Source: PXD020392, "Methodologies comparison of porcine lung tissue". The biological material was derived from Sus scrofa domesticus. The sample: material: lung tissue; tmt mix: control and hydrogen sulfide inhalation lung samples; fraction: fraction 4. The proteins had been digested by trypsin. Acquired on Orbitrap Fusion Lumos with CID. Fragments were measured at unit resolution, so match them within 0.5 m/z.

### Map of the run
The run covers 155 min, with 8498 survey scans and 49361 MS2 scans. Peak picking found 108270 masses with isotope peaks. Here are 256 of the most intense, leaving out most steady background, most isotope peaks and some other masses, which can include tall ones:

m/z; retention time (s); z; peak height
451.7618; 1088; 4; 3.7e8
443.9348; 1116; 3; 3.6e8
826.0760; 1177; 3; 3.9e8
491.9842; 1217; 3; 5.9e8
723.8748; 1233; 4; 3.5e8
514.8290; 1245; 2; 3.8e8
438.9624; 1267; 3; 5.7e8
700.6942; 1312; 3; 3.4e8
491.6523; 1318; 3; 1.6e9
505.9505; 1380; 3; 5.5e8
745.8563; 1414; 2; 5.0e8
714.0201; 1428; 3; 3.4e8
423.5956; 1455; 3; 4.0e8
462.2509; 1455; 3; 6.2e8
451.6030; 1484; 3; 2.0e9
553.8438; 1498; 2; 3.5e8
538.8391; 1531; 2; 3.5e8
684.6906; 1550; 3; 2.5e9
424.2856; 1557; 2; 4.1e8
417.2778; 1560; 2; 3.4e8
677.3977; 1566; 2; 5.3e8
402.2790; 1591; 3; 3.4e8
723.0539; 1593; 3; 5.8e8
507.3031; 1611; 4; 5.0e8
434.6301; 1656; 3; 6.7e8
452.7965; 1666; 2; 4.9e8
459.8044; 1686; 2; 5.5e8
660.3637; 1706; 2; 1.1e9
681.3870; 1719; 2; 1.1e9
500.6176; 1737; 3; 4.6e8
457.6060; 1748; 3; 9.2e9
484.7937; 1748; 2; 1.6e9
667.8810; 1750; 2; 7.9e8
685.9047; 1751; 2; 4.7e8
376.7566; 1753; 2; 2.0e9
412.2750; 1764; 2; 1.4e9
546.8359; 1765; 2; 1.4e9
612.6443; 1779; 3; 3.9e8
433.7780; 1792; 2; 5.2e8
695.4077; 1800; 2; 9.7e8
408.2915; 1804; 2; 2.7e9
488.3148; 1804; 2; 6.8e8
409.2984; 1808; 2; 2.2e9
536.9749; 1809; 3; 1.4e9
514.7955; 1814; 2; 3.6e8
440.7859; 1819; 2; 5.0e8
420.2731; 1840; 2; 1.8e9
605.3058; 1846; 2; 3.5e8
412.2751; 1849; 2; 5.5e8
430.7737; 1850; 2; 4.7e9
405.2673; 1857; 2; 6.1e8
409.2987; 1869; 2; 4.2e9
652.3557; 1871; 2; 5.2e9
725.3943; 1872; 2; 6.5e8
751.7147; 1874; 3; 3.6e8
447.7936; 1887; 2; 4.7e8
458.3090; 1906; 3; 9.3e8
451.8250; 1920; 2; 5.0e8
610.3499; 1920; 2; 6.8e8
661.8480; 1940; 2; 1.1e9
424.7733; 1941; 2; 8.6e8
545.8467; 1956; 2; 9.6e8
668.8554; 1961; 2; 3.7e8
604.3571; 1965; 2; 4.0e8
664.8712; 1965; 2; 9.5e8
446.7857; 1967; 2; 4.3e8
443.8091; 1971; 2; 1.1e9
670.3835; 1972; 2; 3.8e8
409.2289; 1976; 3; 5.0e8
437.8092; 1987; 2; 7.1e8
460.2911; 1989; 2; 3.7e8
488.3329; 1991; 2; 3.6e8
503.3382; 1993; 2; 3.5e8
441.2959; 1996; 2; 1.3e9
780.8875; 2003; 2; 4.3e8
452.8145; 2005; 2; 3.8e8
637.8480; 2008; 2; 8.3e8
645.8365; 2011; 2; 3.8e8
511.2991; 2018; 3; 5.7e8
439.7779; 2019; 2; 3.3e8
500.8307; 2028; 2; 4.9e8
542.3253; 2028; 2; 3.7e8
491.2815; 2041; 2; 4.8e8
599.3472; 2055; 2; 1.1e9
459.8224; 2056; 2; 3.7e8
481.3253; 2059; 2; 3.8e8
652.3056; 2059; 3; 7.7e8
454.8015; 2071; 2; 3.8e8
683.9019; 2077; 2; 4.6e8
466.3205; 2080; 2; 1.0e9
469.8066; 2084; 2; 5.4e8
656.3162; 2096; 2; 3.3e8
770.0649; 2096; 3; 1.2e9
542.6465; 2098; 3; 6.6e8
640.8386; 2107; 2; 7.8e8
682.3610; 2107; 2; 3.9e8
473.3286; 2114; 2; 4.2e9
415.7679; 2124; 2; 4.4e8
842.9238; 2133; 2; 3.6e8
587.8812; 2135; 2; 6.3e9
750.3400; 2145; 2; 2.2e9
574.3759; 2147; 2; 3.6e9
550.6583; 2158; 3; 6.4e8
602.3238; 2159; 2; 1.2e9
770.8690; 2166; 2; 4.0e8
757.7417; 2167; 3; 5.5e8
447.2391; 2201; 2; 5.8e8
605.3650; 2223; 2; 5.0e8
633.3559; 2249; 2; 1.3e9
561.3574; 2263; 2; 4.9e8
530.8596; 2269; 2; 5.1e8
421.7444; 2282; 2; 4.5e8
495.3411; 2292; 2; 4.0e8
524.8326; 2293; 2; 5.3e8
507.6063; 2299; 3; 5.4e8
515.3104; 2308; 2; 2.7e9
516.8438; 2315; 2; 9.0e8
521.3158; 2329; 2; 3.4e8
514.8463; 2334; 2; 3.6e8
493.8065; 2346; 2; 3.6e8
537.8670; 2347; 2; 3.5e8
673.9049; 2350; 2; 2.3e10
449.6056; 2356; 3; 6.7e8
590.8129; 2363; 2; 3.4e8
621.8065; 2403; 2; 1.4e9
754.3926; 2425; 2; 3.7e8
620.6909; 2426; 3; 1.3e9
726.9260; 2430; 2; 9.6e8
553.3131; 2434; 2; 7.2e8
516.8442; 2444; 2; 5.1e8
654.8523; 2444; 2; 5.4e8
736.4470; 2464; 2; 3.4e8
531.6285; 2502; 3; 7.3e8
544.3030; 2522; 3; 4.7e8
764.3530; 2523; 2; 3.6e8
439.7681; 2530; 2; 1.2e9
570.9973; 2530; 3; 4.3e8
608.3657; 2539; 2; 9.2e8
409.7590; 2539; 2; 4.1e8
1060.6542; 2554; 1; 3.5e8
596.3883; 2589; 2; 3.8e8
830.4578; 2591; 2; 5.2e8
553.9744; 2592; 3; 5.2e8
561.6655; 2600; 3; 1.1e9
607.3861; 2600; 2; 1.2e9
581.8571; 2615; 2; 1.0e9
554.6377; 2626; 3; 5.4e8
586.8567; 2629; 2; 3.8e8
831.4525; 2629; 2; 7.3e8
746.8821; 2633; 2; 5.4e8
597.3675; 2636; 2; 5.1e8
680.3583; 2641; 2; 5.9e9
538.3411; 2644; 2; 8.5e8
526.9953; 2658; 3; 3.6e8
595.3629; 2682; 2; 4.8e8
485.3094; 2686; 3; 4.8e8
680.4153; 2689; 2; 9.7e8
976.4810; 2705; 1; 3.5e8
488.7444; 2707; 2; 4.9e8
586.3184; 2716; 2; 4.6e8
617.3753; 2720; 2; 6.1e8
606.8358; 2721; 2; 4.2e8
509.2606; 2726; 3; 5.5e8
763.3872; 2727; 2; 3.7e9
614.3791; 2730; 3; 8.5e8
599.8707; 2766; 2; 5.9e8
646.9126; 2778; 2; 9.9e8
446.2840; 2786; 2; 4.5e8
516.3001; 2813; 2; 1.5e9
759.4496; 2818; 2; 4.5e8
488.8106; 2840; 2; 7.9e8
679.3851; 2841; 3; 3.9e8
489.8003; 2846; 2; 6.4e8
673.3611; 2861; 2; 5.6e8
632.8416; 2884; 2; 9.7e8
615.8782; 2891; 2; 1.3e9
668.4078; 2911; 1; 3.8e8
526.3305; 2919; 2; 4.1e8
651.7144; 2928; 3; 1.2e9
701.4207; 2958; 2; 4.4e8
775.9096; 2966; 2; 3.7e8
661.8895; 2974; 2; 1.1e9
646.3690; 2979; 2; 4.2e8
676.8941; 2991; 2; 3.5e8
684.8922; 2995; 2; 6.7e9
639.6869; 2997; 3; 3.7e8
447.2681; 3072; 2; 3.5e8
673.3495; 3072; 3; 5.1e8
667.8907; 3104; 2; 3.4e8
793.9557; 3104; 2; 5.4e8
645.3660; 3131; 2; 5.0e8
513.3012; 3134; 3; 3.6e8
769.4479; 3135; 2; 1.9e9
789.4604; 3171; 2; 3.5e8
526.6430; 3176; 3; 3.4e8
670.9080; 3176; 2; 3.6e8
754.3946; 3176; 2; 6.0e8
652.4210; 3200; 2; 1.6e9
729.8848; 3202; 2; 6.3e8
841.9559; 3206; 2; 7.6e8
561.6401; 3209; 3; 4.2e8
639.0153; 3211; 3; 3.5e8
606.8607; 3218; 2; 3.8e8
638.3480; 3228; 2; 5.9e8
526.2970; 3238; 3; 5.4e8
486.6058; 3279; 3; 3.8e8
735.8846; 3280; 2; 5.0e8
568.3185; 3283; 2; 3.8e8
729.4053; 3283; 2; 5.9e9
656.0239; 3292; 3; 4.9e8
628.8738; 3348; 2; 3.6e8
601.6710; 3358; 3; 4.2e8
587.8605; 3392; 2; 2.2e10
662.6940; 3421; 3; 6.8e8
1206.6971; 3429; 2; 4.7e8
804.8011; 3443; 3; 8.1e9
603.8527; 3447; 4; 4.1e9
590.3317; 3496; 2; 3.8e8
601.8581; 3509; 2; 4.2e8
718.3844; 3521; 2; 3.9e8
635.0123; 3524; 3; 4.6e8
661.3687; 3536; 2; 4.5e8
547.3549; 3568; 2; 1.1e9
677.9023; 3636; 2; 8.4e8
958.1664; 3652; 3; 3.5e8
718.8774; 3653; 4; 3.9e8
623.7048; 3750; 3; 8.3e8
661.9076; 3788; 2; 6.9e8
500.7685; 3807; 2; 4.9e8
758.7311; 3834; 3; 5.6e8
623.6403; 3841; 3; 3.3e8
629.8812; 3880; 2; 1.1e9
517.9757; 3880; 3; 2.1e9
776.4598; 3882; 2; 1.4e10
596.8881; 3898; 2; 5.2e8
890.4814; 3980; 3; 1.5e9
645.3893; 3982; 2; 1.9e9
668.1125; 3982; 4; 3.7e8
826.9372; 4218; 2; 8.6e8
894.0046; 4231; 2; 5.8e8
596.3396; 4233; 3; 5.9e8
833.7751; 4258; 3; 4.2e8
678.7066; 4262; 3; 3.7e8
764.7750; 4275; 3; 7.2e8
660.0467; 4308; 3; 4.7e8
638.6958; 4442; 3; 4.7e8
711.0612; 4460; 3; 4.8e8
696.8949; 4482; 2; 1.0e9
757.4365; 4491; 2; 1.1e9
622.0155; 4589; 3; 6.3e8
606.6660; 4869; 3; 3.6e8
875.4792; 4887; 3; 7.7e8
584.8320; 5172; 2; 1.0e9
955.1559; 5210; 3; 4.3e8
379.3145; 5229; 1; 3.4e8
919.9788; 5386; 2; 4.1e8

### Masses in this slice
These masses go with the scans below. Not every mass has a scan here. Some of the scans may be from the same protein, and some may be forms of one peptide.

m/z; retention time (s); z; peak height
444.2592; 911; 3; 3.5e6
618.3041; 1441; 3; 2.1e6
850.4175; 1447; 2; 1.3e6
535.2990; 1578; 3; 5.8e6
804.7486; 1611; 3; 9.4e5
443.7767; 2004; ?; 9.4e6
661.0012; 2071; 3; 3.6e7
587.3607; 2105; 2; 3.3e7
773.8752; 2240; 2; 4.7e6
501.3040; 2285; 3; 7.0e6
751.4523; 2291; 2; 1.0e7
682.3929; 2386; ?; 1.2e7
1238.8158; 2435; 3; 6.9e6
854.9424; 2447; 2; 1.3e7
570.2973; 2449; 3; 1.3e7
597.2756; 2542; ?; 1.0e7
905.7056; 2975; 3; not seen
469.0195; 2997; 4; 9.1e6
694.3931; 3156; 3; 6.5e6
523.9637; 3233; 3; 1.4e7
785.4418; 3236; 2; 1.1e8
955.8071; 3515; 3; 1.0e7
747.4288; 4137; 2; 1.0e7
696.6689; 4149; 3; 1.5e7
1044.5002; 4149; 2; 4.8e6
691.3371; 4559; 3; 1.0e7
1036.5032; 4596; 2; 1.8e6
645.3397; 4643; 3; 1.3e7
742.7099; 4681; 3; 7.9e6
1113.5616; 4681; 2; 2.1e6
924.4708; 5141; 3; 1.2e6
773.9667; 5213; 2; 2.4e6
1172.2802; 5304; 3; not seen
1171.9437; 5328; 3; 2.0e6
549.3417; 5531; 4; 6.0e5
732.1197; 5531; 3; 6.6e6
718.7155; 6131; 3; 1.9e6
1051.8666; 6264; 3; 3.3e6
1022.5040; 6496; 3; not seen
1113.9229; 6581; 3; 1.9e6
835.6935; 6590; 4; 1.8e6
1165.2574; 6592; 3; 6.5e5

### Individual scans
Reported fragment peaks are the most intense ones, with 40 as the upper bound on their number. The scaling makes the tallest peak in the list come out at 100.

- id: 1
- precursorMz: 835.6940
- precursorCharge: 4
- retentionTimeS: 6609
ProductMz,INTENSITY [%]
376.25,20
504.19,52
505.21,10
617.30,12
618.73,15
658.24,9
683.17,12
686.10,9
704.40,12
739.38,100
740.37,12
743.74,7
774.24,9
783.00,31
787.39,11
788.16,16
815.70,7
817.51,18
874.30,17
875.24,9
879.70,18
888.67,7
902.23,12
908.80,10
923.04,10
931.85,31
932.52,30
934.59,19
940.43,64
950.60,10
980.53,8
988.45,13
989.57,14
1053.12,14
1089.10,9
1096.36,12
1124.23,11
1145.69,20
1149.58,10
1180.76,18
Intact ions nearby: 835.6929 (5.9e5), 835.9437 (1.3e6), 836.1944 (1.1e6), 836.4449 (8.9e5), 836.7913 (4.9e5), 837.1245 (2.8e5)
Candidates, best first:
  [TMT6plex]-SPLMSEFQSQISSNPELAAIFESIQK[TMT6plex], probability 0.99
Source protein: Cullin-associated and neddylation-dissociated 1 (CAND1, A0A0B8RT59)
Assignments: [(376.25, "y1"), (504.19, "y2"), (505.21, "y2 M+1"), (617.30, "y3"), (658.24, "b4"), (704.40, "y4"), (739.38, "y11^2 or b11^2"), (783.00, "b12^2"), (817.51, "b13-18^2"), (874.30, "b6"), (875.24, "b6 M+1"), (888.67, "y14^2"), (923.04, "b15-18^2 or y15-18^2"), (931.85, "b15^2 or y15^2"), (980.53, "y6"), (988.45, "y16^2"), (1096.36, "y18^2"), (1124.23, "b19^2"), (1149.58, "b8"), (1180.76, "b20^2")]

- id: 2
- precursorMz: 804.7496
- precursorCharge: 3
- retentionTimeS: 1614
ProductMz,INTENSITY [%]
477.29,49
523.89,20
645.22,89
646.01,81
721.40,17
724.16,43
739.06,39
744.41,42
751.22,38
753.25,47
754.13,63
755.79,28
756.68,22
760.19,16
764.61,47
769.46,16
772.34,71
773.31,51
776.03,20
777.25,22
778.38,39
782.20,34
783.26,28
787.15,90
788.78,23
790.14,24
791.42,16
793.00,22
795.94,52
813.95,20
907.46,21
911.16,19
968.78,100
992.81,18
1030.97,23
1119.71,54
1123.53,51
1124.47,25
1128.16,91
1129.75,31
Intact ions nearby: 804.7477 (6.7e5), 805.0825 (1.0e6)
Candidates, best first:
  [TMT6plex]-NSEK[TMT6plex]EQDSEVSEDTK[TMT6plex], probability 0.90
Source protein: SWI/SNF related BAF chromatin remodeling complex subunit C1 (A0A8D1QRA3)
Assignments: [(477.29, "y2"), (523.89, "b5^2"), (645.22, "b7^2"), (721.40, "y4"), (753.25, "b9^2"), (791.42, "y5-17"), (907.46, "y6"), (911.16, "b12^2"), (968.78, "b13^2"), (1123.53, "y8"), (1124.47, "y8 M+1")]

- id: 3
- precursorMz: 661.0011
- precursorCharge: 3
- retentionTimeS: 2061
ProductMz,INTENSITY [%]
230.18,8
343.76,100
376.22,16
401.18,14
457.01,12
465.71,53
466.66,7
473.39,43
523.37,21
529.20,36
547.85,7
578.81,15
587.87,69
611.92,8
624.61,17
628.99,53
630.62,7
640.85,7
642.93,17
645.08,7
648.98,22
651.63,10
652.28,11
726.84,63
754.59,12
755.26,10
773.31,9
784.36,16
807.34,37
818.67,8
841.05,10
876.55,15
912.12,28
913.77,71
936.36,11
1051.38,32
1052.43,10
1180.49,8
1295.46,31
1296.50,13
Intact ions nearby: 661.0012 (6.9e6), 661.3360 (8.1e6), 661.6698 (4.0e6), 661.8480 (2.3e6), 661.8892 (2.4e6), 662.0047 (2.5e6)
Candidates, best first:
  [TMT6plex]-AIDYDEDEDGRPK[TMT6plex], probability 0.99
Source protein: Fibrinogen beta chain (A0A8D0Z5X4)
Assignments: [(343.76, "y4^2"), (376.22, "y1"), (401.18, "y5^2"), (465.71, "y6^2"), (473.39, "y2"), (523.37, "y7^2"), (529.20, "b3"), (578.81, "y8-18^2"), (587.87, "y8^2"), (645.08, "y9^2"), (726.84, "y10^2"), (754.59, "b11^2"), (784.36, "y11^2 or y5-17"), (807.34, "b5"), (841.05, "y12^2"), (936.36, "b6"), (1051.38, "b7"), (1052.43, "b7 M+1"), (1180.49, "b8"), (1295.46, "b9"), (1296.50, "b9 M+1")]

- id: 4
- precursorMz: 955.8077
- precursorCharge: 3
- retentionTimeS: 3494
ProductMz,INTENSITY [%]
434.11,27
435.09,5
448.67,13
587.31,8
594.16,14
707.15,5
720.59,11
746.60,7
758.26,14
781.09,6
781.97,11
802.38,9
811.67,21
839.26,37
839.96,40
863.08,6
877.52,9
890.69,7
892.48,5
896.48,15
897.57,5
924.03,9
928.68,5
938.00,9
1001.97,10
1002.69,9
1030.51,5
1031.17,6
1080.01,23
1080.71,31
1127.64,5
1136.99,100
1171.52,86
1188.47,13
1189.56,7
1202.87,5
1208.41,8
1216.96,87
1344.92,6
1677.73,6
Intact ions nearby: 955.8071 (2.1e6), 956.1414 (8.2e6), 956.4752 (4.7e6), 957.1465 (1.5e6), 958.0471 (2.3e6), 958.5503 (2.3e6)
Candidates, best first:
  [TMT6plex]-K[TMT6plex]PPDAGGC[Carbamidomethyl]LHADPDLGVLC[Carbamidomethyl]PTGC[Carbamidomethyl], probability 0.99
Source protein: Fibrinogen beta chain (A0A8D0Z5X4)
Assignments: [(434.11, "y4"), (435.09, "y4 M+1"), (448.67, "b4^2"), (587.31, "b1"), (594.16, "y5"), (707.15, "y6"), (720.59, "b17^3"), (746.60, "b10^2"), (758.26, "b18^3"), (781.97, "b11^2"), (811.67, "b19^3"), (839.26, "b12^2"), (877.52, "b21^3"), (896.48, "b4"), (897.57, "b4 M+1"), (1001.97, "b15^2"), (1030.51, "b16^2"), (1080.01, "b17^2"), (1127.64, "b18-18^2"), (1136.99, "b18^2"), (1188.47, "y11"), (1189.56, "y11 M+1"), (1216.96, "b19^2"), (1677.73, "b12")]

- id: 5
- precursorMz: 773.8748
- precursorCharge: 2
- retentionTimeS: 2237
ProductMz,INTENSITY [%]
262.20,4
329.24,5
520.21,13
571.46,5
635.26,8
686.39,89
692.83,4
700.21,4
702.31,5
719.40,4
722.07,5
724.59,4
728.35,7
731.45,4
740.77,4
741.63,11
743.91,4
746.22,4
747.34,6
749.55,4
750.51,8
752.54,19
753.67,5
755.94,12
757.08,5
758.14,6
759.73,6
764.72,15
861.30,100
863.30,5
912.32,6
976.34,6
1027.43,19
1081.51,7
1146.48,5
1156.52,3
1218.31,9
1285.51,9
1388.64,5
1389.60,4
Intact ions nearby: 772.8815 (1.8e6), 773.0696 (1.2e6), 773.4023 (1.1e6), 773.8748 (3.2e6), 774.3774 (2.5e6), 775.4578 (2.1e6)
Candidates, best first:
  [TMT6plex]-VIEDPEDEESR, probability 0.99
Source protein: tRNA (guanine(37)-N1)-methyltransferase (TRMT5, A0A8D1L2Z0)
Assignments: [(262.20, "y2"), (329.24, "b1"), (520.21, "y4"), (571.46, "b3"), (635.26, "y5"), (686.39, "b4"), (746.22, "y6-18"), (747.34, "y6-17"), (764.72, "p-18^2"), (861.30, "y7"), (912.32, "b6"), (976.34, "y8"), (1027.43, "b7"), (1156.52, "b8"), (1218.31, "y10"), (1285.51, "b9")]

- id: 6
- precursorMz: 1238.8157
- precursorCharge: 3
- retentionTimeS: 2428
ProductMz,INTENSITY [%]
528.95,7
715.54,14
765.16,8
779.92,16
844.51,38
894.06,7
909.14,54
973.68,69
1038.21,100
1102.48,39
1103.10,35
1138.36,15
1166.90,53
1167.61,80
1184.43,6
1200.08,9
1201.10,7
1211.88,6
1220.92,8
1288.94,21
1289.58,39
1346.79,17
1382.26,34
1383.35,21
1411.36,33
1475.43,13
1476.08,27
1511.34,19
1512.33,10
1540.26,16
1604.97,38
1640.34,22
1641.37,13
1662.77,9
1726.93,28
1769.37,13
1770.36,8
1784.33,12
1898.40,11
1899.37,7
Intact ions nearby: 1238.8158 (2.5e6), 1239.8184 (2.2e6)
Candidates, best first:
  [TMT6plex]-K[TMT6plex]NEPEDEEEEEEEEEDEDEEEEDEDE, probability 0.99
Source protein: High mobility group protein B2 (HMGB2, P17741)
Assignments: [(528.95, "b5^2"), (715.54, "b8^2"), (765.16, "y6"), (779.92, "b9^2"), (844.51, "b10^2"), (894.06, "y7"), (909.14, "b11^2"), (973.68, "b12^2"), (1038.21, "b13^2"), (1102.48, "b14^2"), (1138.36, "y9"), (1166.90, "b15^2"), (1288.94, "b17^2"), (1346.79, "b18^2"), (1382.26, "y11"), (1383.35, "y11 M+1"), (1411.36, "b19^2"), (1476.08, "b20^2"), (1511.34, "y12"), (1512.33, "y12 M+1"), (1540.26, "b21^2"), (1604.97, "b22^2"), (1640.34, "y13"), (1641.37, "y13 M+1"), (1726.93, "b24^2"), (1769.37, "y14"), (1770.36, "y14 M+1"), (1784.33, "b25^2"), (1898.40, "y15"), (1899.37, "y15 M+1")]

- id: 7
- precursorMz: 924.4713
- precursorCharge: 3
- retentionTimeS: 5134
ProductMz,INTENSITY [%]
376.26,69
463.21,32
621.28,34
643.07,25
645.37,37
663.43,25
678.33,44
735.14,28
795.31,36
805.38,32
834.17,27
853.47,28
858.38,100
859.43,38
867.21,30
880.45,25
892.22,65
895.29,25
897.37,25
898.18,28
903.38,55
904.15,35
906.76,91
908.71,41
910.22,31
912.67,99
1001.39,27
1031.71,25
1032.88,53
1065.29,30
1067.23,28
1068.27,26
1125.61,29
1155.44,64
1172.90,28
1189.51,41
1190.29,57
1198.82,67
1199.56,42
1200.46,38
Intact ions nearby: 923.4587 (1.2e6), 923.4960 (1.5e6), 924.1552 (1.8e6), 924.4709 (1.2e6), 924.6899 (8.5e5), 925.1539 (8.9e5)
Candidates, best first:
  [TMT6plex]-LWSEIPSEIAIDDYDSSGTSK[TMT6plex], probability 0.90
Source protein: Inositol 1,4,5-trisphosphate receptor (ITPR1, A0A8D1A129)
Assignments: [(376.26, "y1"), (463.21, "y2"), (621.28, "y4"), (678.33, "b10^2"), (735.14, "b11^2 or y12-18^2"), (795.31, "y6"), (858.38, "b5"), (859.43, "b5 M+1"), (908.71, "y15^2"), (1032.88, "b16^2"), (1155.44, "b19^2"), (1189.51, "b20-18^2"), (1198.82, "b20^2")]

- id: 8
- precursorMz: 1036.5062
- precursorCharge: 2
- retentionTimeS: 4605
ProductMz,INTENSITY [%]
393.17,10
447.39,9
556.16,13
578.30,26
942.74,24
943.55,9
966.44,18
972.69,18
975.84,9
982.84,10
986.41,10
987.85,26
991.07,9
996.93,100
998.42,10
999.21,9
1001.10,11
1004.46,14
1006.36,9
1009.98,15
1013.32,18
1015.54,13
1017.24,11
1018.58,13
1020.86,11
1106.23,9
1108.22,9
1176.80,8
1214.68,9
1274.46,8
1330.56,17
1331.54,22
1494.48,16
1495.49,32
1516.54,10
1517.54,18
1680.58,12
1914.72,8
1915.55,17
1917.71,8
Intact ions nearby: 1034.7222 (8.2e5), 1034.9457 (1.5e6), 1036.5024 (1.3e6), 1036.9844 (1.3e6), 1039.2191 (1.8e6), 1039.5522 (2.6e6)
Candidates, best first:
  [TMT6plex]-YYWGGSYSWDMAK[TMT6plex], probability 0.99
Source protein: Fibrinogen beta chain (A0A8D0Z5X4)
Assignments: [(393.17, "b1"), (447.39, "y2"), (556.16, "b2"), (578.30, "y3"), (966.44, "y6"), (1330.56, "y10"), (1494.48, "b10"), (1516.54, "y11")]

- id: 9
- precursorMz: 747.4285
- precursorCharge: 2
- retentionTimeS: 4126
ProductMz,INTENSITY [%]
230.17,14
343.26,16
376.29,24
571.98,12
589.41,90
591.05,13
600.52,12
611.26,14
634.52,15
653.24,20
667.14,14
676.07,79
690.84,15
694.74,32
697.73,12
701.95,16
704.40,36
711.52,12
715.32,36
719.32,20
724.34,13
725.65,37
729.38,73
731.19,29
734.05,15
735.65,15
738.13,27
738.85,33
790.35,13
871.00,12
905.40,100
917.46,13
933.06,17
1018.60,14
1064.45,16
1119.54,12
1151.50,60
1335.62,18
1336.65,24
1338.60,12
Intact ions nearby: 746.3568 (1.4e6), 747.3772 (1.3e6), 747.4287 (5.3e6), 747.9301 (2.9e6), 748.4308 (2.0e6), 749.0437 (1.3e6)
Candidates, best first:
  [TMT6plex]-LSFVNDLTVTR, probability 0.99
Source protein: Adipocyte plasma membrane-associated protein (APMAP, A0A287A6K7)
Assignments: [(343.26, "b1"), (589.41, "y5"), (676.07, "b4"), (704.40, "y6"), (738.13, "p-18^2"), (790.35, "b5"), (905.40, "b6"), (917.46, "y8"), (1018.60, "b7"), (1064.45, "y9"), (1119.54, "b8"), (1151.50, "y10")]

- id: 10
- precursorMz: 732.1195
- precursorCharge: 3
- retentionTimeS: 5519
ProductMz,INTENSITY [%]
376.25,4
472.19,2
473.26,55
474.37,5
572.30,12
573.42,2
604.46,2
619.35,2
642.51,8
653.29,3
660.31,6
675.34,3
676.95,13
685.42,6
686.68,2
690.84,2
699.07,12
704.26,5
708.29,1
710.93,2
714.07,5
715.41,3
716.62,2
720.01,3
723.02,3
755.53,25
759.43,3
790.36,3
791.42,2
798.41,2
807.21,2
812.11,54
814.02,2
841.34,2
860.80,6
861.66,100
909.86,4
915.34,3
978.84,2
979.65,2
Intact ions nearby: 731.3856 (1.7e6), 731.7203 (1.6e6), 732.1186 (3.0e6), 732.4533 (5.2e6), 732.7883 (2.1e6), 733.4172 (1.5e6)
Candidates, best first:
  [TMT6plex]-TSLEVPEINALLLVPK[TMT6plex], probability 0.90
Source protein: THO complex subunit 6 (A0A8D1LMQ4)
Assignments: [(376.25, "y1"), (473.26, "y2"), (474.37, "y2 M+1"), (572.30, "y3"), (573.42, "y3 M+1"), (642.51, "b10^2"), (660.31, "b4"), (685.42, "y4"), (699.07, "b11^2"), (755.53, "b12^2"), (759.43, "b5"), (812.11, "b13^2"), (861.66, "b14^2")]

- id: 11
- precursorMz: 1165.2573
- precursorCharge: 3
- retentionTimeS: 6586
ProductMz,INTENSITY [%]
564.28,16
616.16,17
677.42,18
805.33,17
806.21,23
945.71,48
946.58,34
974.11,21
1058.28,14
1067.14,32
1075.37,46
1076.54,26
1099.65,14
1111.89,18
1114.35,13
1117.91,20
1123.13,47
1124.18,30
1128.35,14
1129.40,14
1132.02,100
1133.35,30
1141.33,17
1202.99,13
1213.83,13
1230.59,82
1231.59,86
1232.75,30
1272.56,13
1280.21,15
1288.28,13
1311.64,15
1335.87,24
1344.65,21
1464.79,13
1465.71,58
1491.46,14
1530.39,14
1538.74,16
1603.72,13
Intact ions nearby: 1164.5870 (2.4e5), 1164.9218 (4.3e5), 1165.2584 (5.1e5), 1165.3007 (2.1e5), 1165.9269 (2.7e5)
Candidates, best first:
  [TMT6plex]-AISCM[Oxidation]GQIICNLGDNLGSDLPNTLQIFLER, probability 0.60
  something else, probability 0.40
Source protein: Cullin-associated and neddylation-dissociated 1 (CAND1, A0A0B8RT59), if the peptide is right
Assignments: [(564.28, "y4"), (677.42, "y5"), (805.33, "y6"), (1058.28, "y19^2"), (1067.14, "b19-18^2"), (1230.59, "y10"), (1465.71, "b26^2"), (1530.39, "b27-18^2")]

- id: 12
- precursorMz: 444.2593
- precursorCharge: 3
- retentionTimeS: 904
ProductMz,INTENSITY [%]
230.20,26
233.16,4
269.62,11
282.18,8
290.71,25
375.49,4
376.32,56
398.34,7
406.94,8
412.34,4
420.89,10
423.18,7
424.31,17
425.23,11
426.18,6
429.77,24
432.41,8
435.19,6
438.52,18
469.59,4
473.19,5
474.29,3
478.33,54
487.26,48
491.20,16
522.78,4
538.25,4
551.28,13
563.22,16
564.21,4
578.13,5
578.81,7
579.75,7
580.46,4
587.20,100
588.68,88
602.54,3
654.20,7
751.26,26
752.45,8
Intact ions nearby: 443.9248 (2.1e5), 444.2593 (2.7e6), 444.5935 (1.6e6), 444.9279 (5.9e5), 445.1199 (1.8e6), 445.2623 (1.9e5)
Candidates, best first:
  [TMT6plex]-GHRPYDK[TMT6plex], probability 0.99
Source protein: Fibrinogen beta chain (A0A8D0Z5X4)
Assignments: [(290.71, "b3^2"), (376.32, "y1 or y4^2"), (420.89, "b5^2"), (424.31, "b2"), (438.52, "p-18^3"), (473.19, "y2-18"), (478.33, "b6^2"), (491.20, "y2"), (522.78, "y6^2"), (563.22, "b3-17"), (564.21, "b3-17 M+1"), (580.46, "b3"), (654.20, "y3"), (751.26, "y4"), (752.45, "y4 M+1")]

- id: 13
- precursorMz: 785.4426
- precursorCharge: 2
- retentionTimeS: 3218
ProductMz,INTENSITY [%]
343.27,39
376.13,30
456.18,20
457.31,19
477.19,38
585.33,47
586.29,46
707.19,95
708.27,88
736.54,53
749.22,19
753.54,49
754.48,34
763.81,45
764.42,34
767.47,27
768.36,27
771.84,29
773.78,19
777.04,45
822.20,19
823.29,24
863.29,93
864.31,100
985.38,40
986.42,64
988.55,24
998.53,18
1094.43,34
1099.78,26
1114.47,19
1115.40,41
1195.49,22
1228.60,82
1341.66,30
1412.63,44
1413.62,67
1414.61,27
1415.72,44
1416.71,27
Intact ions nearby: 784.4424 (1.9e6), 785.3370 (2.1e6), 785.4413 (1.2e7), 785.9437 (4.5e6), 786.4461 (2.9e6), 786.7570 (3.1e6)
Candidates, best first:
  [TMT6plex]-LLEYDTETK[TMT6plex], probability 0.99
Source protein: Adipocyte plasma membrane-associated protein (APMAP, A0A287A6K7)
Assignments: [(343.27, "b1"), (376.13, "y1"), (456.18, "b2"), (477.19, "y2"), (585.33, "b3"), (707.19, "y4"), (822.20, "y5"), (863.29, "b5"), (985.38, "y6"), (1114.47, "y7")]

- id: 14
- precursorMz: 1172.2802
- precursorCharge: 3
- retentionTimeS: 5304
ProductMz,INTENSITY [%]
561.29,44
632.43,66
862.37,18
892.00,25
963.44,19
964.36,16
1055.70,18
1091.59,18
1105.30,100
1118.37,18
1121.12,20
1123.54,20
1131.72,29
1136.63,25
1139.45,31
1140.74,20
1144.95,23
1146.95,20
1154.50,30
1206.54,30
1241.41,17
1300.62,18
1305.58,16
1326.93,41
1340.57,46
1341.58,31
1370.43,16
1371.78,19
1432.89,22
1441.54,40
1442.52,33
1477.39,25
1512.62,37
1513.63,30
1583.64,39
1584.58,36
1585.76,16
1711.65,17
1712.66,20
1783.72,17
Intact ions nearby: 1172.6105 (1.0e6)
Candidates, best first:
  [TMT6plex]-QQVEGAAQEAVTAAGAAAQQVVDQTTEAGQK[TMT6plex] selected as M+1, probability 0.90
Source protein: Adiposis regulatory factor (ADIRF, A0A8D1K8D8)
Assignments: [(561.29, "y3"), (632.43, "y4"), (862.37, "y6"), (892.00, "b17^2"), (963.44, "y7"), (1055.70, "b20^2"), (1091.59, "y8"), (1105.30, "b21^2"), (1154.50, "b22^2"), (1206.54, "y9"), (1241.41, "b10"), (1305.58, "y10"), (1326.93, "b25^2"), (1340.57, "b11"), (1341.58, "b11 M+1"), (1432.89, "b27-18^2"), (1441.54, "b12 or b27^2"), (1477.39, "b28^2"), (1512.62, "b13"), (1513.63, "b13 M+1"), (1583.64, "b14"), (1584.58, "b14 M+1"), (1711.65, "b16"), (1712.66, "b16 M+1")]

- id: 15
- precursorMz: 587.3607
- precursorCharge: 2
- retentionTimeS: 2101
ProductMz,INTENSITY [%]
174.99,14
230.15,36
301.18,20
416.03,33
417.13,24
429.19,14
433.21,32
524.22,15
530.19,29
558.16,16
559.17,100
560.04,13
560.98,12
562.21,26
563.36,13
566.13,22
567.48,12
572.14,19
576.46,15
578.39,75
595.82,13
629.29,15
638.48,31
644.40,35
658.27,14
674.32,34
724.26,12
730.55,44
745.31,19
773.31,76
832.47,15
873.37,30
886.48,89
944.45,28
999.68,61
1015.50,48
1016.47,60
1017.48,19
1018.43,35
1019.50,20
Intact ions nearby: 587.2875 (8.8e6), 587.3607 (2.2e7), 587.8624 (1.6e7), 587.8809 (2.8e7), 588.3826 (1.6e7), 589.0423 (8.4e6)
Candidates, best first:
  [TMT6plex]-AQSSAVLLR, probability 0.99
Source protein: ACB domain-containing protein (A0A8D1CW86)
Assignments: [(174.99, "y1"), (301.18, "b1"), (429.19, "b2"), (578.39, "p-18^2"), (658.27, "y6"), (674.32, "b5"), (745.31, "y7 or a6"), (773.31, "b6"), (873.37, "y8"), (886.48, "b7"), (999.68, "b8")]

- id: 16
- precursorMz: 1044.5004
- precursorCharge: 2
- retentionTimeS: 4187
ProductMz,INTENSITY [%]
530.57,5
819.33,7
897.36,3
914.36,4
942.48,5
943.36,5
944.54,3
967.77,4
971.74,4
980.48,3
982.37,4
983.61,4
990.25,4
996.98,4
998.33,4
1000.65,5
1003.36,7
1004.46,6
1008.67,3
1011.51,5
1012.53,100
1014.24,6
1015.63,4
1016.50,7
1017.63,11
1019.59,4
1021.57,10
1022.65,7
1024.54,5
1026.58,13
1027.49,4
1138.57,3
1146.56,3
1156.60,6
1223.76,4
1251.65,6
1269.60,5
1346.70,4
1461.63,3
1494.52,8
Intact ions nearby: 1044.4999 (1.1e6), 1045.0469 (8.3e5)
Against scan 8, the neutral mass is about 15.99 Da heavier. Shared peaks include that scan's b10. Moved by the same mass: that scan's y6 to 982.37, y10 to 1346.70.
Candidates, best first:
  [TMT6plex]-YYWGGSYSWDM[Oxidation]AK[TMT6plex], probability 0.90
Source protein: Fibrinogen beta chain (A0A8D0Z5X4)
Assignments: [(943.36, "b6"), (944.54, "b6 M+1"), (982.37, "y6"), (1346.70, "y10"), (1494.52, "b10")]

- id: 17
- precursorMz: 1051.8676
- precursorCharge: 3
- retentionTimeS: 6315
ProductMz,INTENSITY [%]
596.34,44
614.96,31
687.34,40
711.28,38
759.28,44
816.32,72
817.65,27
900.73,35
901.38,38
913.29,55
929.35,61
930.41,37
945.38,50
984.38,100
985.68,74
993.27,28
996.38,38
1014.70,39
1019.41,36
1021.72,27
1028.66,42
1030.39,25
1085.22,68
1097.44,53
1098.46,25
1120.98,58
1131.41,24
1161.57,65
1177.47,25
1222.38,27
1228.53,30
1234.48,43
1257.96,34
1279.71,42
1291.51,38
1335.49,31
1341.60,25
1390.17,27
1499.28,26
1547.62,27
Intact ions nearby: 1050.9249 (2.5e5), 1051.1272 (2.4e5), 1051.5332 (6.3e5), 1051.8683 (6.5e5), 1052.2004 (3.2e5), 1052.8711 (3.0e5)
Candidates, best first: none found

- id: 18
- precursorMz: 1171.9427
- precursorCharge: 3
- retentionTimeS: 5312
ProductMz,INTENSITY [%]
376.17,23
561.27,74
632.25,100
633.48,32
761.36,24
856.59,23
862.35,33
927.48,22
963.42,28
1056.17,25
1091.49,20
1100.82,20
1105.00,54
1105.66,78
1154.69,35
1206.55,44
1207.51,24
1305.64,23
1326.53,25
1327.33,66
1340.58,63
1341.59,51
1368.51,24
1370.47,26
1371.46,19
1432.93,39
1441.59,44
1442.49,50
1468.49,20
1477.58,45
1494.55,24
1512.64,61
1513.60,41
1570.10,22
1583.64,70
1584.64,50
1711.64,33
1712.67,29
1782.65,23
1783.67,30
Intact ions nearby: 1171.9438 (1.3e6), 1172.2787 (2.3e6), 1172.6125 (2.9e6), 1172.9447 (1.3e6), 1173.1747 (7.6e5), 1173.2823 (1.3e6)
Candidates, best first:
  [TMT6plex]-QQVEGAAQEAVTAAGAAAQQVVDQTTEAGQK[TMT6plex], probability 0.99
Source protein: Adiposis regulatory factor (ADIRF, A0A8D1K8D8)
Assignments: [(376.17, "y1"), (561.27, "y3"), (632.25, "y4"), (761.36, "y5"), (856.59, "b16^2"), (862.35, "y6"), (927.48, "b18^2"), (963.42, "y7"), (1091.49, "y8"), (1105.00, "b21^2"), (1154.69, "b22^2"), (1206.55, "y9"), (1207.51, "y9 M+1"), (1305.64, "y10"), (1326.53, "b25^2"), (1340.58, "b11"), (1341.59, "b11 M+1"), (1368.51, "b26-18^2 or b26-17^2"), (1441.59, "b12 or b27^2"), (1477.58, "b28^2"), (1512.64, "b13"), (1513.60, "b13 M+1"), (1583.64, "b14"), (1584.64, "b14 M+1"), (1711.64, "b16"), (1712.67, "b16 M+1"), (1782.65, "b17"), (1783.67, "b17 M+1")]

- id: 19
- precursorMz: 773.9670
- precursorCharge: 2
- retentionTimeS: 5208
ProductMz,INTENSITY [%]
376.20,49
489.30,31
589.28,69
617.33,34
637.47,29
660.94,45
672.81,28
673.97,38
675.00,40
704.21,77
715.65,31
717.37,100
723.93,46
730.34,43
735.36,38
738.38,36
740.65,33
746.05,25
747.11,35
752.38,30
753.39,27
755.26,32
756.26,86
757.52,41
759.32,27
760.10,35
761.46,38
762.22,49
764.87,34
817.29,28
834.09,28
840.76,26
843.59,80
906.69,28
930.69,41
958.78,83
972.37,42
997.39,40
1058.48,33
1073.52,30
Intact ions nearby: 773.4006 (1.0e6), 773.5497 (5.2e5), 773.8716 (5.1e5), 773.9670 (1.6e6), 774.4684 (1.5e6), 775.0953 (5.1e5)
Candidates, best first:
  [TMT6plex]-MLDDLLQLK[TMT6plex], probability 0.99
Source protein: T-complex protein 1 subunit eta (A0A480KDY2)
Assignments: [(376.20, "y1"), (489.30, "y2"), (589.28, "b3"), (617.33, "y3"), (704.21, "b4"), (730.34, "y4"), (764.87, "p-18^2"), (817.29, "b5"), (843.59, "y5"), (958.78, "y6"), (1058.48, "b7"), (1073.52, "y7")]

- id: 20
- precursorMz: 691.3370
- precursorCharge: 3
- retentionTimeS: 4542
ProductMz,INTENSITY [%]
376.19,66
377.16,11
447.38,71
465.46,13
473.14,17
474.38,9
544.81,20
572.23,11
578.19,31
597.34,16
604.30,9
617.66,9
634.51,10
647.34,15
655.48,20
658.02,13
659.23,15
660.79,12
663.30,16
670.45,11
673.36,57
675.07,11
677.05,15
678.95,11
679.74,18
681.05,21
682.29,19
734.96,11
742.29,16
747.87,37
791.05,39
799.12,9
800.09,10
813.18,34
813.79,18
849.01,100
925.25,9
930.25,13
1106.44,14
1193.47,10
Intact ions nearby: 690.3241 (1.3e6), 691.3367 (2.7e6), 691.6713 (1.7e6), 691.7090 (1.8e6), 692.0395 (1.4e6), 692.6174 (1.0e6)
Candidates, best first:
  [TMT6plex]-YYWGGSYSWDMAK[TMT6plex], probability 0.99
Source protein: Fibrinogen beta chain (A0A8D0Z5X4)
Assignments: [(376.19, "y1"), (377.16, "y1 M+1"), (447.38, "y2"), (544.81, "b7-18^2"), (578.19, "y3"), (597.34, "b8^2"), (742.29, "b3"), (747.87, "b10^2"), (813.18, "b11^2"), (849.01, "b12^2"), (1106.44, "b7"), (1193.47, "b8")]

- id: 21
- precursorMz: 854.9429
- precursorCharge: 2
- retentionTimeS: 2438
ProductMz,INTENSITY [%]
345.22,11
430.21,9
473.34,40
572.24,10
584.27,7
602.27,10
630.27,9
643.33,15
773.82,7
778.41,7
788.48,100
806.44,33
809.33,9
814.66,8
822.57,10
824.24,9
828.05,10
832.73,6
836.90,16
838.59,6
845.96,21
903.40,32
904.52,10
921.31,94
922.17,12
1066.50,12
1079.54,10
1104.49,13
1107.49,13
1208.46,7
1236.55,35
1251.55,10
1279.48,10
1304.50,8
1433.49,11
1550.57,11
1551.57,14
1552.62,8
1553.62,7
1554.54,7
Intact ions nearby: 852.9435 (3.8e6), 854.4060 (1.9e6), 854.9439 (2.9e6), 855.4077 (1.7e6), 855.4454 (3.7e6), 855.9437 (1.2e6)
Candidates, best first:
  [TMT6plex]-DINAYN[Deamidated]GEEPK[TMT6plex], probability 0.99
Source protein: Peroxiredoxin-6 (PRDX6, Q9TSX9)
Assignments: [(345.22, "b1"), (430.21, "a2"), (473.34, "y2"), (572.24, "b3"), (584.27, "y3-18"), (602.27, "y3"), (643.33, "b4"), (778.41, "a5"), (788.48, "y5"), (806.44, "b5"), (845.96, "p-18^2"), (903.40, "y6"), (904.52, "y6 M+1"), (921.31, "b6"), (922.17, "b6 M+1"), (1066.50, "y7"), (1079.54, "a8"), (1107.49, "b8"), (1208.46, "a9"), (1236.55, "b9"), (1251.55, "y9")]

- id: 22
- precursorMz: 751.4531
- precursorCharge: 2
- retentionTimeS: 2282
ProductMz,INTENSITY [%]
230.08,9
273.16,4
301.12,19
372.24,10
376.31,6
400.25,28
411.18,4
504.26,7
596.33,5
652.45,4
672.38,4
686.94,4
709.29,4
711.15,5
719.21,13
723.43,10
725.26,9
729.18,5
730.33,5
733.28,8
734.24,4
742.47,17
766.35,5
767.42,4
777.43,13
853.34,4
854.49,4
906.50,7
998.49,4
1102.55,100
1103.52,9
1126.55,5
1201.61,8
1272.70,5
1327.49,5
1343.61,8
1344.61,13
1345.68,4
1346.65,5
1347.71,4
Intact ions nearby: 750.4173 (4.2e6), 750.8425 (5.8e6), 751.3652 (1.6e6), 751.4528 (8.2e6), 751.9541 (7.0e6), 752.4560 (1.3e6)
Candidates, best first:
  [TMT6plex]-AVPVESSVQK[TMT6plex], probability 0.99
Source protein: Adenosine 3'-phospho 5'-phosphosulfate transporter 1 (A0A8D0N9P4)
Assignments: [(273.16, "a1"), (301.12, "b1"), (372.24, "a2"), (376.31, "y1"), (400.25, "b2"), (504.26, "y2"), (596.33, "b4"), (672.38, "y4-18"), (725.26, "b5"), (742.47, "p-18^2"), (777.43, "y5"), (906.50, "y6"), (998.49, "b8"), (1102.55, "y8"), (1103.52, "y8 M+1"), (1126.55, "b9"), (1201.61, "y9")]

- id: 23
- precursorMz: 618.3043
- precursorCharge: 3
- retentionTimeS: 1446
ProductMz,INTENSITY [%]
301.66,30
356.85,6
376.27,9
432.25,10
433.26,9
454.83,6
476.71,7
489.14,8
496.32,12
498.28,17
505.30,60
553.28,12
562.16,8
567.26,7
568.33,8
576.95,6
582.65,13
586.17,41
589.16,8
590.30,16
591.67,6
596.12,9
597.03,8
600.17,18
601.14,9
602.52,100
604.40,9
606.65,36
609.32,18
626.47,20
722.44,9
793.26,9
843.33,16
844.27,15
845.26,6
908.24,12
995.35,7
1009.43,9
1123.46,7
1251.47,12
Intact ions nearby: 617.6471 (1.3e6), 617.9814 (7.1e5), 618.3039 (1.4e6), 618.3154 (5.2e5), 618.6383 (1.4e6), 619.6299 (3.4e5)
Candidates, best first:
  [TMT6plex]-M[Oxidation]ETDADSQQPEK[TMT6plex], probability 0.99
Source protein: SWI/SNF related BAF chromatin remodeling complex subunit C1 (A0A8D1QRA3)
Assignments: [(301.66, "y3^2"), (376.27, "y1"), (454.83, "b6^2"), (489.14, "b7-18^2 or b2-17"), (498.28, "b7^2"), (505.30, "y2"), (553.28, "b8-18^2"), (562.16, "b8^2"), (589.16, "b3-18"), (602.52, "y3"), (626.47, "b9^2"), (722.44, "b4"), (793.26, "b5"), (908.24, "b6"), (995.35, "b7"), (1123.46, "b8"), (1251.47, "b9")]

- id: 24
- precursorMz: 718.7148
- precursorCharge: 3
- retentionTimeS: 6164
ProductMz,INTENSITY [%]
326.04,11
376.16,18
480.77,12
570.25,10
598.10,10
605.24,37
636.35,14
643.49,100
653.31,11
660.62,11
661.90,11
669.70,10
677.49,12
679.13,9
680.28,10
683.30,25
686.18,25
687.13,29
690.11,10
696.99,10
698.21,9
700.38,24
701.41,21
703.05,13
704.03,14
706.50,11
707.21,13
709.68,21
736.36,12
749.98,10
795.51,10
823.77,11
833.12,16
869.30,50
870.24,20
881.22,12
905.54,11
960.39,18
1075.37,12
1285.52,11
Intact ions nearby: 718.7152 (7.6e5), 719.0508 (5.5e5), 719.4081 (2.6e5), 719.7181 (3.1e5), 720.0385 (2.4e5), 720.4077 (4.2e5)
Candidates, best first:
  [TMT6plex]-GPADIWPLDPLNGAWFR, probability 0.90
Source protein: N-acylethanolamine-hydrolyzing acid amidase (NAAA, A0A0B8RZC6)
Assignments: [(480.77, "y8^2"), (570.25, "b4"), (636.35, "y5"), (643.49, "y11^2"), (683.30, "b5"), (703.05, "b11^2"), (736.36, "y12^2"), (823.77, "b14^2"), (869.30, "b6"), (870.24, "b6 M+1"), (960.39, "y8"), (1075.37, "y9"), (1285.52, "y11")]

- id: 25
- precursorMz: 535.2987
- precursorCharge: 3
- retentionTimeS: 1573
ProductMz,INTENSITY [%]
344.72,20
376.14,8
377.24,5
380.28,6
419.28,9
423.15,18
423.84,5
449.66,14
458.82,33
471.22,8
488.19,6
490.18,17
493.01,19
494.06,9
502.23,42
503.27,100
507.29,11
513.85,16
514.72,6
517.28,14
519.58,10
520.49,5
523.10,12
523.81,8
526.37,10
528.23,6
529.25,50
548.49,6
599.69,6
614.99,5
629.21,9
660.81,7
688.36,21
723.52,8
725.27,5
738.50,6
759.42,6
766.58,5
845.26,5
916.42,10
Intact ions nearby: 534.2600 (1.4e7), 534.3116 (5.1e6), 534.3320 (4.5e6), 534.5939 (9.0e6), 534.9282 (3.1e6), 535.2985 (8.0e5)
Candidates, best first:
  [TMT6plex]-YVHTDAPTNK[TMT6plex], probability 0.99
Source protein: SWI/SNF related BAF chromatin remodeling complex subunit C1 (A0A8D1QRA3)
Assignments: [(344.72, "y4^2"), (376.14, "y1"), (380.28, "y5^2"), (423.15, "b5^2"), (449.66, "b6-18^2"), (458.82, "b6^2"), (488.19, "y7^2"), (490.18, "y2"), (507.29, "b7^2"), (529.25, "p-18^3"), (629.21, "b3"), (688.36, "y4"), (759.42, "y5"), (845.26, "b5"), (916.42, "b6")]

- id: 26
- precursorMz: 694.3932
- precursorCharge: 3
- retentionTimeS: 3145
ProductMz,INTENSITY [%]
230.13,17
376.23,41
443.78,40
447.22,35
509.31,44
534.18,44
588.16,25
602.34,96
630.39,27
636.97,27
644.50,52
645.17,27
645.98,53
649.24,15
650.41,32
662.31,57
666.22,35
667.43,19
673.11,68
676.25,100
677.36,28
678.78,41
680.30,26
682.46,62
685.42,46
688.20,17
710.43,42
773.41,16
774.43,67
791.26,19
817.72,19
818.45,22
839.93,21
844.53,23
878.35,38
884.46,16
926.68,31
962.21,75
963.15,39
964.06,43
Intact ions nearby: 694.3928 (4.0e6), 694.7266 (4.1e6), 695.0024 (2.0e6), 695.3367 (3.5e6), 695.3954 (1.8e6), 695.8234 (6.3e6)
Candidates, best first:
  [TMT6plex]-K[TMT6plex]LGEMWSEQSAK[TMT6plex], probability 0.99
Source protein: High mobility group protein B2 (HMGB2, P17741)
Assignments: [(376.23, "y1"), (443.78, "b4^2"), (447.22, "y2"), (509.31, "b5^2"), (534.18, "y3"), (602.34, "b6^2"), (636.97, "b7-18^2"), (645.98, "b7^2"), (662.31, "y4"), (682.46, "b2-18 or y10-18^2"), (710.43, "b8^2"), (773.41, "y5-18"), (774.43, "b9^2"), (791.26, "y5"), (817.72, "b10^2"), (844.53, "b11-18^2"), (878.35, "y6")]

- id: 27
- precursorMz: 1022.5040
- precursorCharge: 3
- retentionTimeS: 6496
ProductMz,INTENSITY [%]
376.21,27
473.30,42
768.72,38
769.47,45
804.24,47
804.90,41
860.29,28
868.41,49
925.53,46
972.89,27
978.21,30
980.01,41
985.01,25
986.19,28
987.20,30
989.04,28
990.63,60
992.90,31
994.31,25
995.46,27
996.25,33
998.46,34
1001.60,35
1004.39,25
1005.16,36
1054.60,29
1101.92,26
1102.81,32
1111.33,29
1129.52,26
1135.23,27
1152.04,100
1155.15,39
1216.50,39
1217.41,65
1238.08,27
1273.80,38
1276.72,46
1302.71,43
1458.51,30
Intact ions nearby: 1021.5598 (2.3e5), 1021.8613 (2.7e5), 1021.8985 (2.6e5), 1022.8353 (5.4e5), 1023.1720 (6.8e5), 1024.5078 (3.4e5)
Candidates, best first: no peptide assigned

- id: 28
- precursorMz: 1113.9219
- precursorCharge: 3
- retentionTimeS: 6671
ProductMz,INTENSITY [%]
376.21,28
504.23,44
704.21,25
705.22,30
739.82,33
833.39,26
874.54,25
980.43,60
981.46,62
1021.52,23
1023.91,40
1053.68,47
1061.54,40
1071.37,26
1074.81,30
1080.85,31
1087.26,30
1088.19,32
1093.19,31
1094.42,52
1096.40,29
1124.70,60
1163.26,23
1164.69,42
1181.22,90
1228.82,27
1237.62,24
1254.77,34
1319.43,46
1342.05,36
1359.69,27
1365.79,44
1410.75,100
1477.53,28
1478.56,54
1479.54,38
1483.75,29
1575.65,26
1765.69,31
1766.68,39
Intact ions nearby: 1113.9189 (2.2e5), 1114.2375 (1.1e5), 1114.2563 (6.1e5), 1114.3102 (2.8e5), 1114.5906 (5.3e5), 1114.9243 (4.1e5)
The same neutral mass as scan 1, in a different charge state. Recurring here: that scan's y1, y2, y4, y6 and y18^2.
Candidates, best first:
  [TMT6plex]-SPLMSEFQSQISSNPELAAIFESIQK[TMT6plex], probability 0.99
Source protein: Cullin-associated and neddylation-dissociated 1 (CAND1, A0A0B8RT59)
Assignments: [(376.21, "y1"), (504.23, "y2"), (704.21, "y4"), (833.39, "y5"), (874.54, "b14-18^2 or b6"), (980.43, "y6"), (1021.52, "b7"), (1087.26, "y18-18^2"), (1088.19, "b18^2"), (1096.40, "y18^2"), (1164.69, "y8"), (1342.05, "y22^2"), (1477.53, "b11 or y11"), (1765.69, "b14"), (1766.68, "b14 M+1")]

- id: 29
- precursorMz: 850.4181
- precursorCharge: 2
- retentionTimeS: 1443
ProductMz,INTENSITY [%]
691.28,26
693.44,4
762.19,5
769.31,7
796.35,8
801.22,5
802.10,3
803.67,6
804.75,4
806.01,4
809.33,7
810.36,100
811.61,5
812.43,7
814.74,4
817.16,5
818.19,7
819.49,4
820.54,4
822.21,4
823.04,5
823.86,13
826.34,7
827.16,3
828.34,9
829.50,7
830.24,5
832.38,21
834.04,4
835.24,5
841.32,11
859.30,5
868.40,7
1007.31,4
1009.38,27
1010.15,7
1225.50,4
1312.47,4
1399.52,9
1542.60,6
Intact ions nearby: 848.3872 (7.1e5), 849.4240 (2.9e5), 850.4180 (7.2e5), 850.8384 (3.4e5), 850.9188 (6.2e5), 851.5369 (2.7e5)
Candidates, best first:
  [TMT6plex]-ASSTDASSASSSLGSR, probability 0.90
Source protein: Chemerin-like receptor 1 (PTGDR2, A0A4X1VHU8)
Assignments: [(691.28, "b5"), (693.44, "y7"), (762.19, "b6"), (832.38, "b7-17"), (841.32, "p-18^2"), (1007.31, "b9"), (1009.38, "y11"), (1225.50, "y13"), (1312.47, "y14"), (1399.52, "y15")]

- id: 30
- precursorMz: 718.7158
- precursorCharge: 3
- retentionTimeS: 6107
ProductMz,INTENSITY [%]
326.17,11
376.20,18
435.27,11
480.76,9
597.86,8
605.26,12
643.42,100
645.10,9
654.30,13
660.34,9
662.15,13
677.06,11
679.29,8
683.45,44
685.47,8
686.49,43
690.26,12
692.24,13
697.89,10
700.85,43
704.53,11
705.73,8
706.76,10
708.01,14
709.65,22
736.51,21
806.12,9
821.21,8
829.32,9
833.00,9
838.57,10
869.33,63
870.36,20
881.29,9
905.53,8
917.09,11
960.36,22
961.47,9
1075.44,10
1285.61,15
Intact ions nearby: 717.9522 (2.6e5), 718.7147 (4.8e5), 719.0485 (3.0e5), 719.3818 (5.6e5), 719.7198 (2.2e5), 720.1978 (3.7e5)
The same precursor as scan 24. Shared peaks include scan 24's b5, b6, y8, y8^2, y9, y11, y11^2 and y12^2.
Candidates, best first:
  [TMT6plex]-GPADIWPLDPLNGAWFR, probability 0.90
Source protein: N-acylethanolamine-hydrolyzing acid amidase (NAAA, A0A0B8RZC6)
Assignments: [(480.76, "y8^2"), (597.86, "b9^2"), (643.42, "y11^2"), (683.45, "b5"), (736.51, "y12^2"), (869.33, "b6"), (870.36, "b6 M+1"), (917.09, "b15^2"), (960.36, "y8"), (961.47, "y8 M+1"), (1075.44, "y9"), (1285.61, "y11")]

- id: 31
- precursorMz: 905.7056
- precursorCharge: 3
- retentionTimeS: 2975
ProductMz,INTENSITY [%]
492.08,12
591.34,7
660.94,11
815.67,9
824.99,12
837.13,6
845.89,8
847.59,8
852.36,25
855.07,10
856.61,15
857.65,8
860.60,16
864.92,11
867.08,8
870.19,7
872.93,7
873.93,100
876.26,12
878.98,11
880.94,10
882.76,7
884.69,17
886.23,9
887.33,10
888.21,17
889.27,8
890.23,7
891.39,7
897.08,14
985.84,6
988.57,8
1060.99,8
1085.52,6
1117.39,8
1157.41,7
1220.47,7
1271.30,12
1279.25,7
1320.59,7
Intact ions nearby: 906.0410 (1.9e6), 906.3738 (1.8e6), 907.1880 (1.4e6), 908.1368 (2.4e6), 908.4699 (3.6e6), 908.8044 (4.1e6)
Candidates, best first:
  [TMT6plex]-YSC[Carbamidomethyl]EQPYYYM[Oxidation]ETDGSEEYR, probability 0.90
Source protein: Complement C1s subcomponent (Q69DK8)
Assignments: [(660.94, "b8^2"), (815.67, "b10^2"), (852.36, "y13-18^2"), (988.57, "b13^2"), (1085.52, "y9"), (1157.41, "b7"), (1271.30, "b18^2"), (1320.59, "b8")]

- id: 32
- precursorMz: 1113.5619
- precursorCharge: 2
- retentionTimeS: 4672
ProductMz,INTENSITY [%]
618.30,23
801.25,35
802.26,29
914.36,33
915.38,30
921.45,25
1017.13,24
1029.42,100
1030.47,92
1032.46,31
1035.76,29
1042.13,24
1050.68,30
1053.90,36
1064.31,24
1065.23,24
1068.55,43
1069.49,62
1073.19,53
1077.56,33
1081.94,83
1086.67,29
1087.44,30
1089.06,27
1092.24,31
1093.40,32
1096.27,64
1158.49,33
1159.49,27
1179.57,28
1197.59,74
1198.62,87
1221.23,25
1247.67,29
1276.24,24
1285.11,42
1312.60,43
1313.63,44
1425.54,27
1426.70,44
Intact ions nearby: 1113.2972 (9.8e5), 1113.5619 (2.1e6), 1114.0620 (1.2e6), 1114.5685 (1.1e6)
Candidates, best first:
  [TMT6plex]-DNENVIN[Deamidated]EFSSELEK[TMT6plex], probability 0.85
  something else, probability 0.15
Source protein: Fibrinogen beta chain (A0A8D0Z5X4)
Assignments: [(618.30, "y3"), (801.25, "b5"), (914.36, "b6"), (921.45, "y6"), (1029.42, "b7"), (1068.55, "y7"), (1158.49, "b8"), (1159.49, "b8 M+1"), (1179.57, "y8-18"), (1197.59, "y8"), (1312.60, "y9"), (1313.63, "y9 M+1"), (1425.54, "y10")]

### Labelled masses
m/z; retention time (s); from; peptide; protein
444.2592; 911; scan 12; [TMT6plex]-GHRPYDK[TMT6plex]; Fibrinogen beta chain (A0A8D0Z5X4)
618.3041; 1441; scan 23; [TMT6plex]-M[Oxidation]ETDADSQQPEK[TMT6plex]; SWI/SNF related BAF chromatin remodeling complex subunit C1 (A0A8D1QRA3)
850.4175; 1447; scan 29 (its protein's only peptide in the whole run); [TMT6plex]-ASSTDASSASSSLGSR; PTGDR2 (rests on one peptide)
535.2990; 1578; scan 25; [TMT6plex]-YVHTDAPTNK[TMT6plex]; SWI/SNF related BAF chromatin remodeling complex subunit C1 (A0A8D1QRA3)
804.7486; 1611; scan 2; [TMT6plex]-NSEK[TMT6plex]EQDSEVSEDTK[TMT6plex]; SWI/SNF related BAF chromatin remodeling complex subunit C1 (A0A8D1QRA3)
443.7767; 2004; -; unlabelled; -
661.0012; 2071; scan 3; [TMT6plex]-AIDYDEDEDGRPK[TMT6plex]; Fibrinogen beta chain (A0A8D0Z5X4)
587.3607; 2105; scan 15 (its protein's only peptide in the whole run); [TMT6plex]-AQSSAVLLR; ACB domain-containing protein (A0A8D1CW86) (rests on one peptide)
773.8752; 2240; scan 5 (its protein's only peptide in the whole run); [TMT6plex]-VIEDPEDEESR; TRMT5 (rests on one peptide)
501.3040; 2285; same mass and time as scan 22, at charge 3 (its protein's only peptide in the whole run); [TMT6plex]-AVPVESSVQK[TMT6plex]; Adenosine 3'-phospho 5'-phosphosulfate transporter 1 (A0A8D0N9P4) (rests on one peptide)
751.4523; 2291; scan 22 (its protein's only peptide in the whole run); [TMT6plex]-AVPVESSVQK[TMT6plex]; Adenosine 3'-phospho 5'-phosphosulfate transporter 1 (A0A8D0N9P4) (rests on one peptide)
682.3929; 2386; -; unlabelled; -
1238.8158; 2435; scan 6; [TMT6plex]-K[TMT6plex]NEPEDEEEEEEEEEDEDEEEEDEDE; HMGB2
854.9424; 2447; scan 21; [TMT6plex]-DINAYN[Deamidated]GEEPK[TMT6plex]; PRDX6
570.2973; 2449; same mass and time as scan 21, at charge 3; [TMT6plex]-DINAYN[Deamidated]GEEPK[TMT6plex]; PRDX6
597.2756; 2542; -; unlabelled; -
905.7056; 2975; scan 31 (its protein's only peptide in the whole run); [TMT6plex]-YSC[Carbamidomethyl]EQPYYYM[Oxidation]ETDGSEEYR; Complement C1s subcomponent (Q69DK8) (rests on one peptide)
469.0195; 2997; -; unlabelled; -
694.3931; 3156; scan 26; [TMT6plex]-K[TMT6plex]LGEMWSEQSAK[TMT6plex]; HMGB2
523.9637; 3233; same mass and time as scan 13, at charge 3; [TMT6plex]-LLEYDTETK[TMT6plex]; APMAP
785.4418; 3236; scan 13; [TMT6plex]-LLEYDTETK[TMT6plex]; APMAP
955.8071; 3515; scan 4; [TMT6plex]-K[TMT6plex]PPDAGGC[Carbamidomethyl]LHADPDLGVLC[Carbamidomethyl]PTGC[Carbamidomethyl]; Fibrinogen beta chain (A0A8D0Z5X4)
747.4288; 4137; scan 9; [TMT6plex]-LSFVNDLTVTR; APMAP
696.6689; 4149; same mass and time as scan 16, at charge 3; [TMT6plex]-YYWGGSYSWDM[Oxidation]AK[TMT6plex]; Fibrinogen beta chain (A0A8D0Z5X4)
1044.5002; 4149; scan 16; [TMT6plex]-YYWGGSYSWDM[Oxidation]AK[TMT6plex]; Fibrinogen beta chain (A0A8D0Z5X4)
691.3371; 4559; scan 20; [TMT6plex]-YYWGGSYSWDMAK[TMT6plex]; Fibrinogen beta chain (A0A8D0Z5X4)
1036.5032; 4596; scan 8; [TMT6plex]-YYWGGSYSWDMAK[TMT6plex]; Fibrinogen beta chain (A0A8D0Z5X4)
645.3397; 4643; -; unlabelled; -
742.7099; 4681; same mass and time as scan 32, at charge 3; [TMT6plex]-DNENVIN[Deamidated]EFSSELEK[TMT6plex]; Fibrinogen beta chain (A0A8D0Z5X4)
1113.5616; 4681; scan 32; [TMT6plex]-DNENVIN[Deamidated]EFSSELEK[TMT6plex]; Fibrinogen beta chain (A0A8D0Z5X4)
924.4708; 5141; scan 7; [TMT6plex]-LWSEIPSEIAIDDYDSSGTSK[TMT6plex]; ITPR1
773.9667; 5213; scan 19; [TMT6plex]-MLDDLLQLK[TMT6plex]; T-complex protein 1 subunit eta (A0A480KDY2)
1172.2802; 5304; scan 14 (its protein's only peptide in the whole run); [TMT6plex]-QQVEGAAQEAVTAAGAAAQQVVDQTTEAGQK[TMT6plex] selected as M+1; ADIRF (rests on one peptide)
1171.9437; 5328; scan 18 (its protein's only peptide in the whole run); [TMT6plex]-QQVEGAAQEAVTAAGAAAQQVVDQTTEAGQK[TMT6plex]; ADIRF (rests on one peptide)
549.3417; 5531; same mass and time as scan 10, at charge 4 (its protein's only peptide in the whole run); [TMT6plex]-TSLEVPEINALLLVPK[TMT6plex]; THO complex subunit 6 (A0A8D1LMQ4) (rests on one peptide)
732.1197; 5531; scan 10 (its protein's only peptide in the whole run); [TMT6plex]-TSLEVPEINALLLVPK[TMT6plex]; THO complex subunit 6 (A0A8D1LMQ4) (rests on one peptide)
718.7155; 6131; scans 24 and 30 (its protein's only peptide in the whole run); [TMT6plex]-GPADIWPLDPLNGAWFR; NAAA (rests on one peptide)
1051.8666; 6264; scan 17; unlabelled; -
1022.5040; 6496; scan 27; unlabelled; -
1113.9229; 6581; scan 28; [TMT6plex]-SPLMSEFQSQISSNPELAAIFESIQK[TMT6plex]; CAND1
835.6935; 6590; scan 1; [TMT6plex]-SPLMSEFQSQISSNPELAAIFESIQK[TMT6plex]; CAND1
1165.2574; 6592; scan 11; [TMT6plex]-AISCM[Oxidation]GQIICNLGDNLGSDLPNTLQIFLER (uncertain); CAND1, if the peptide is right

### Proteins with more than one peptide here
- Scans 2, 23 and 25: 3 peptides of SWI/SNF related BAF chromatin remodeling complex subunit C1 (A0A8D1QRA3). These scans cover residues 157-166, 872-883 and 906-920 of its 1201 residues.
- Scans 3, 4, 8, 12, 16, 20 and 32: 5 peptides of Fibrinogen beta chain (A0A8D0Z5X4). These scans cover residues 30-42, 49-55, 92-114, 168-182 and 450-462 of its 534 residues.
- Scans 6 and 26: 2 peptides of High mobility group protein B2 (HMGB2, P17741). These scans cover residues 128-139 and 184-209 of its 210 residues.
- Scans 9 and 13: 2 peptides of Adipocyte plasma membrane-associated protein (APMAP, A0A287A6K7). These scans cover residues 403-413 and 445-453 of its 622 residues.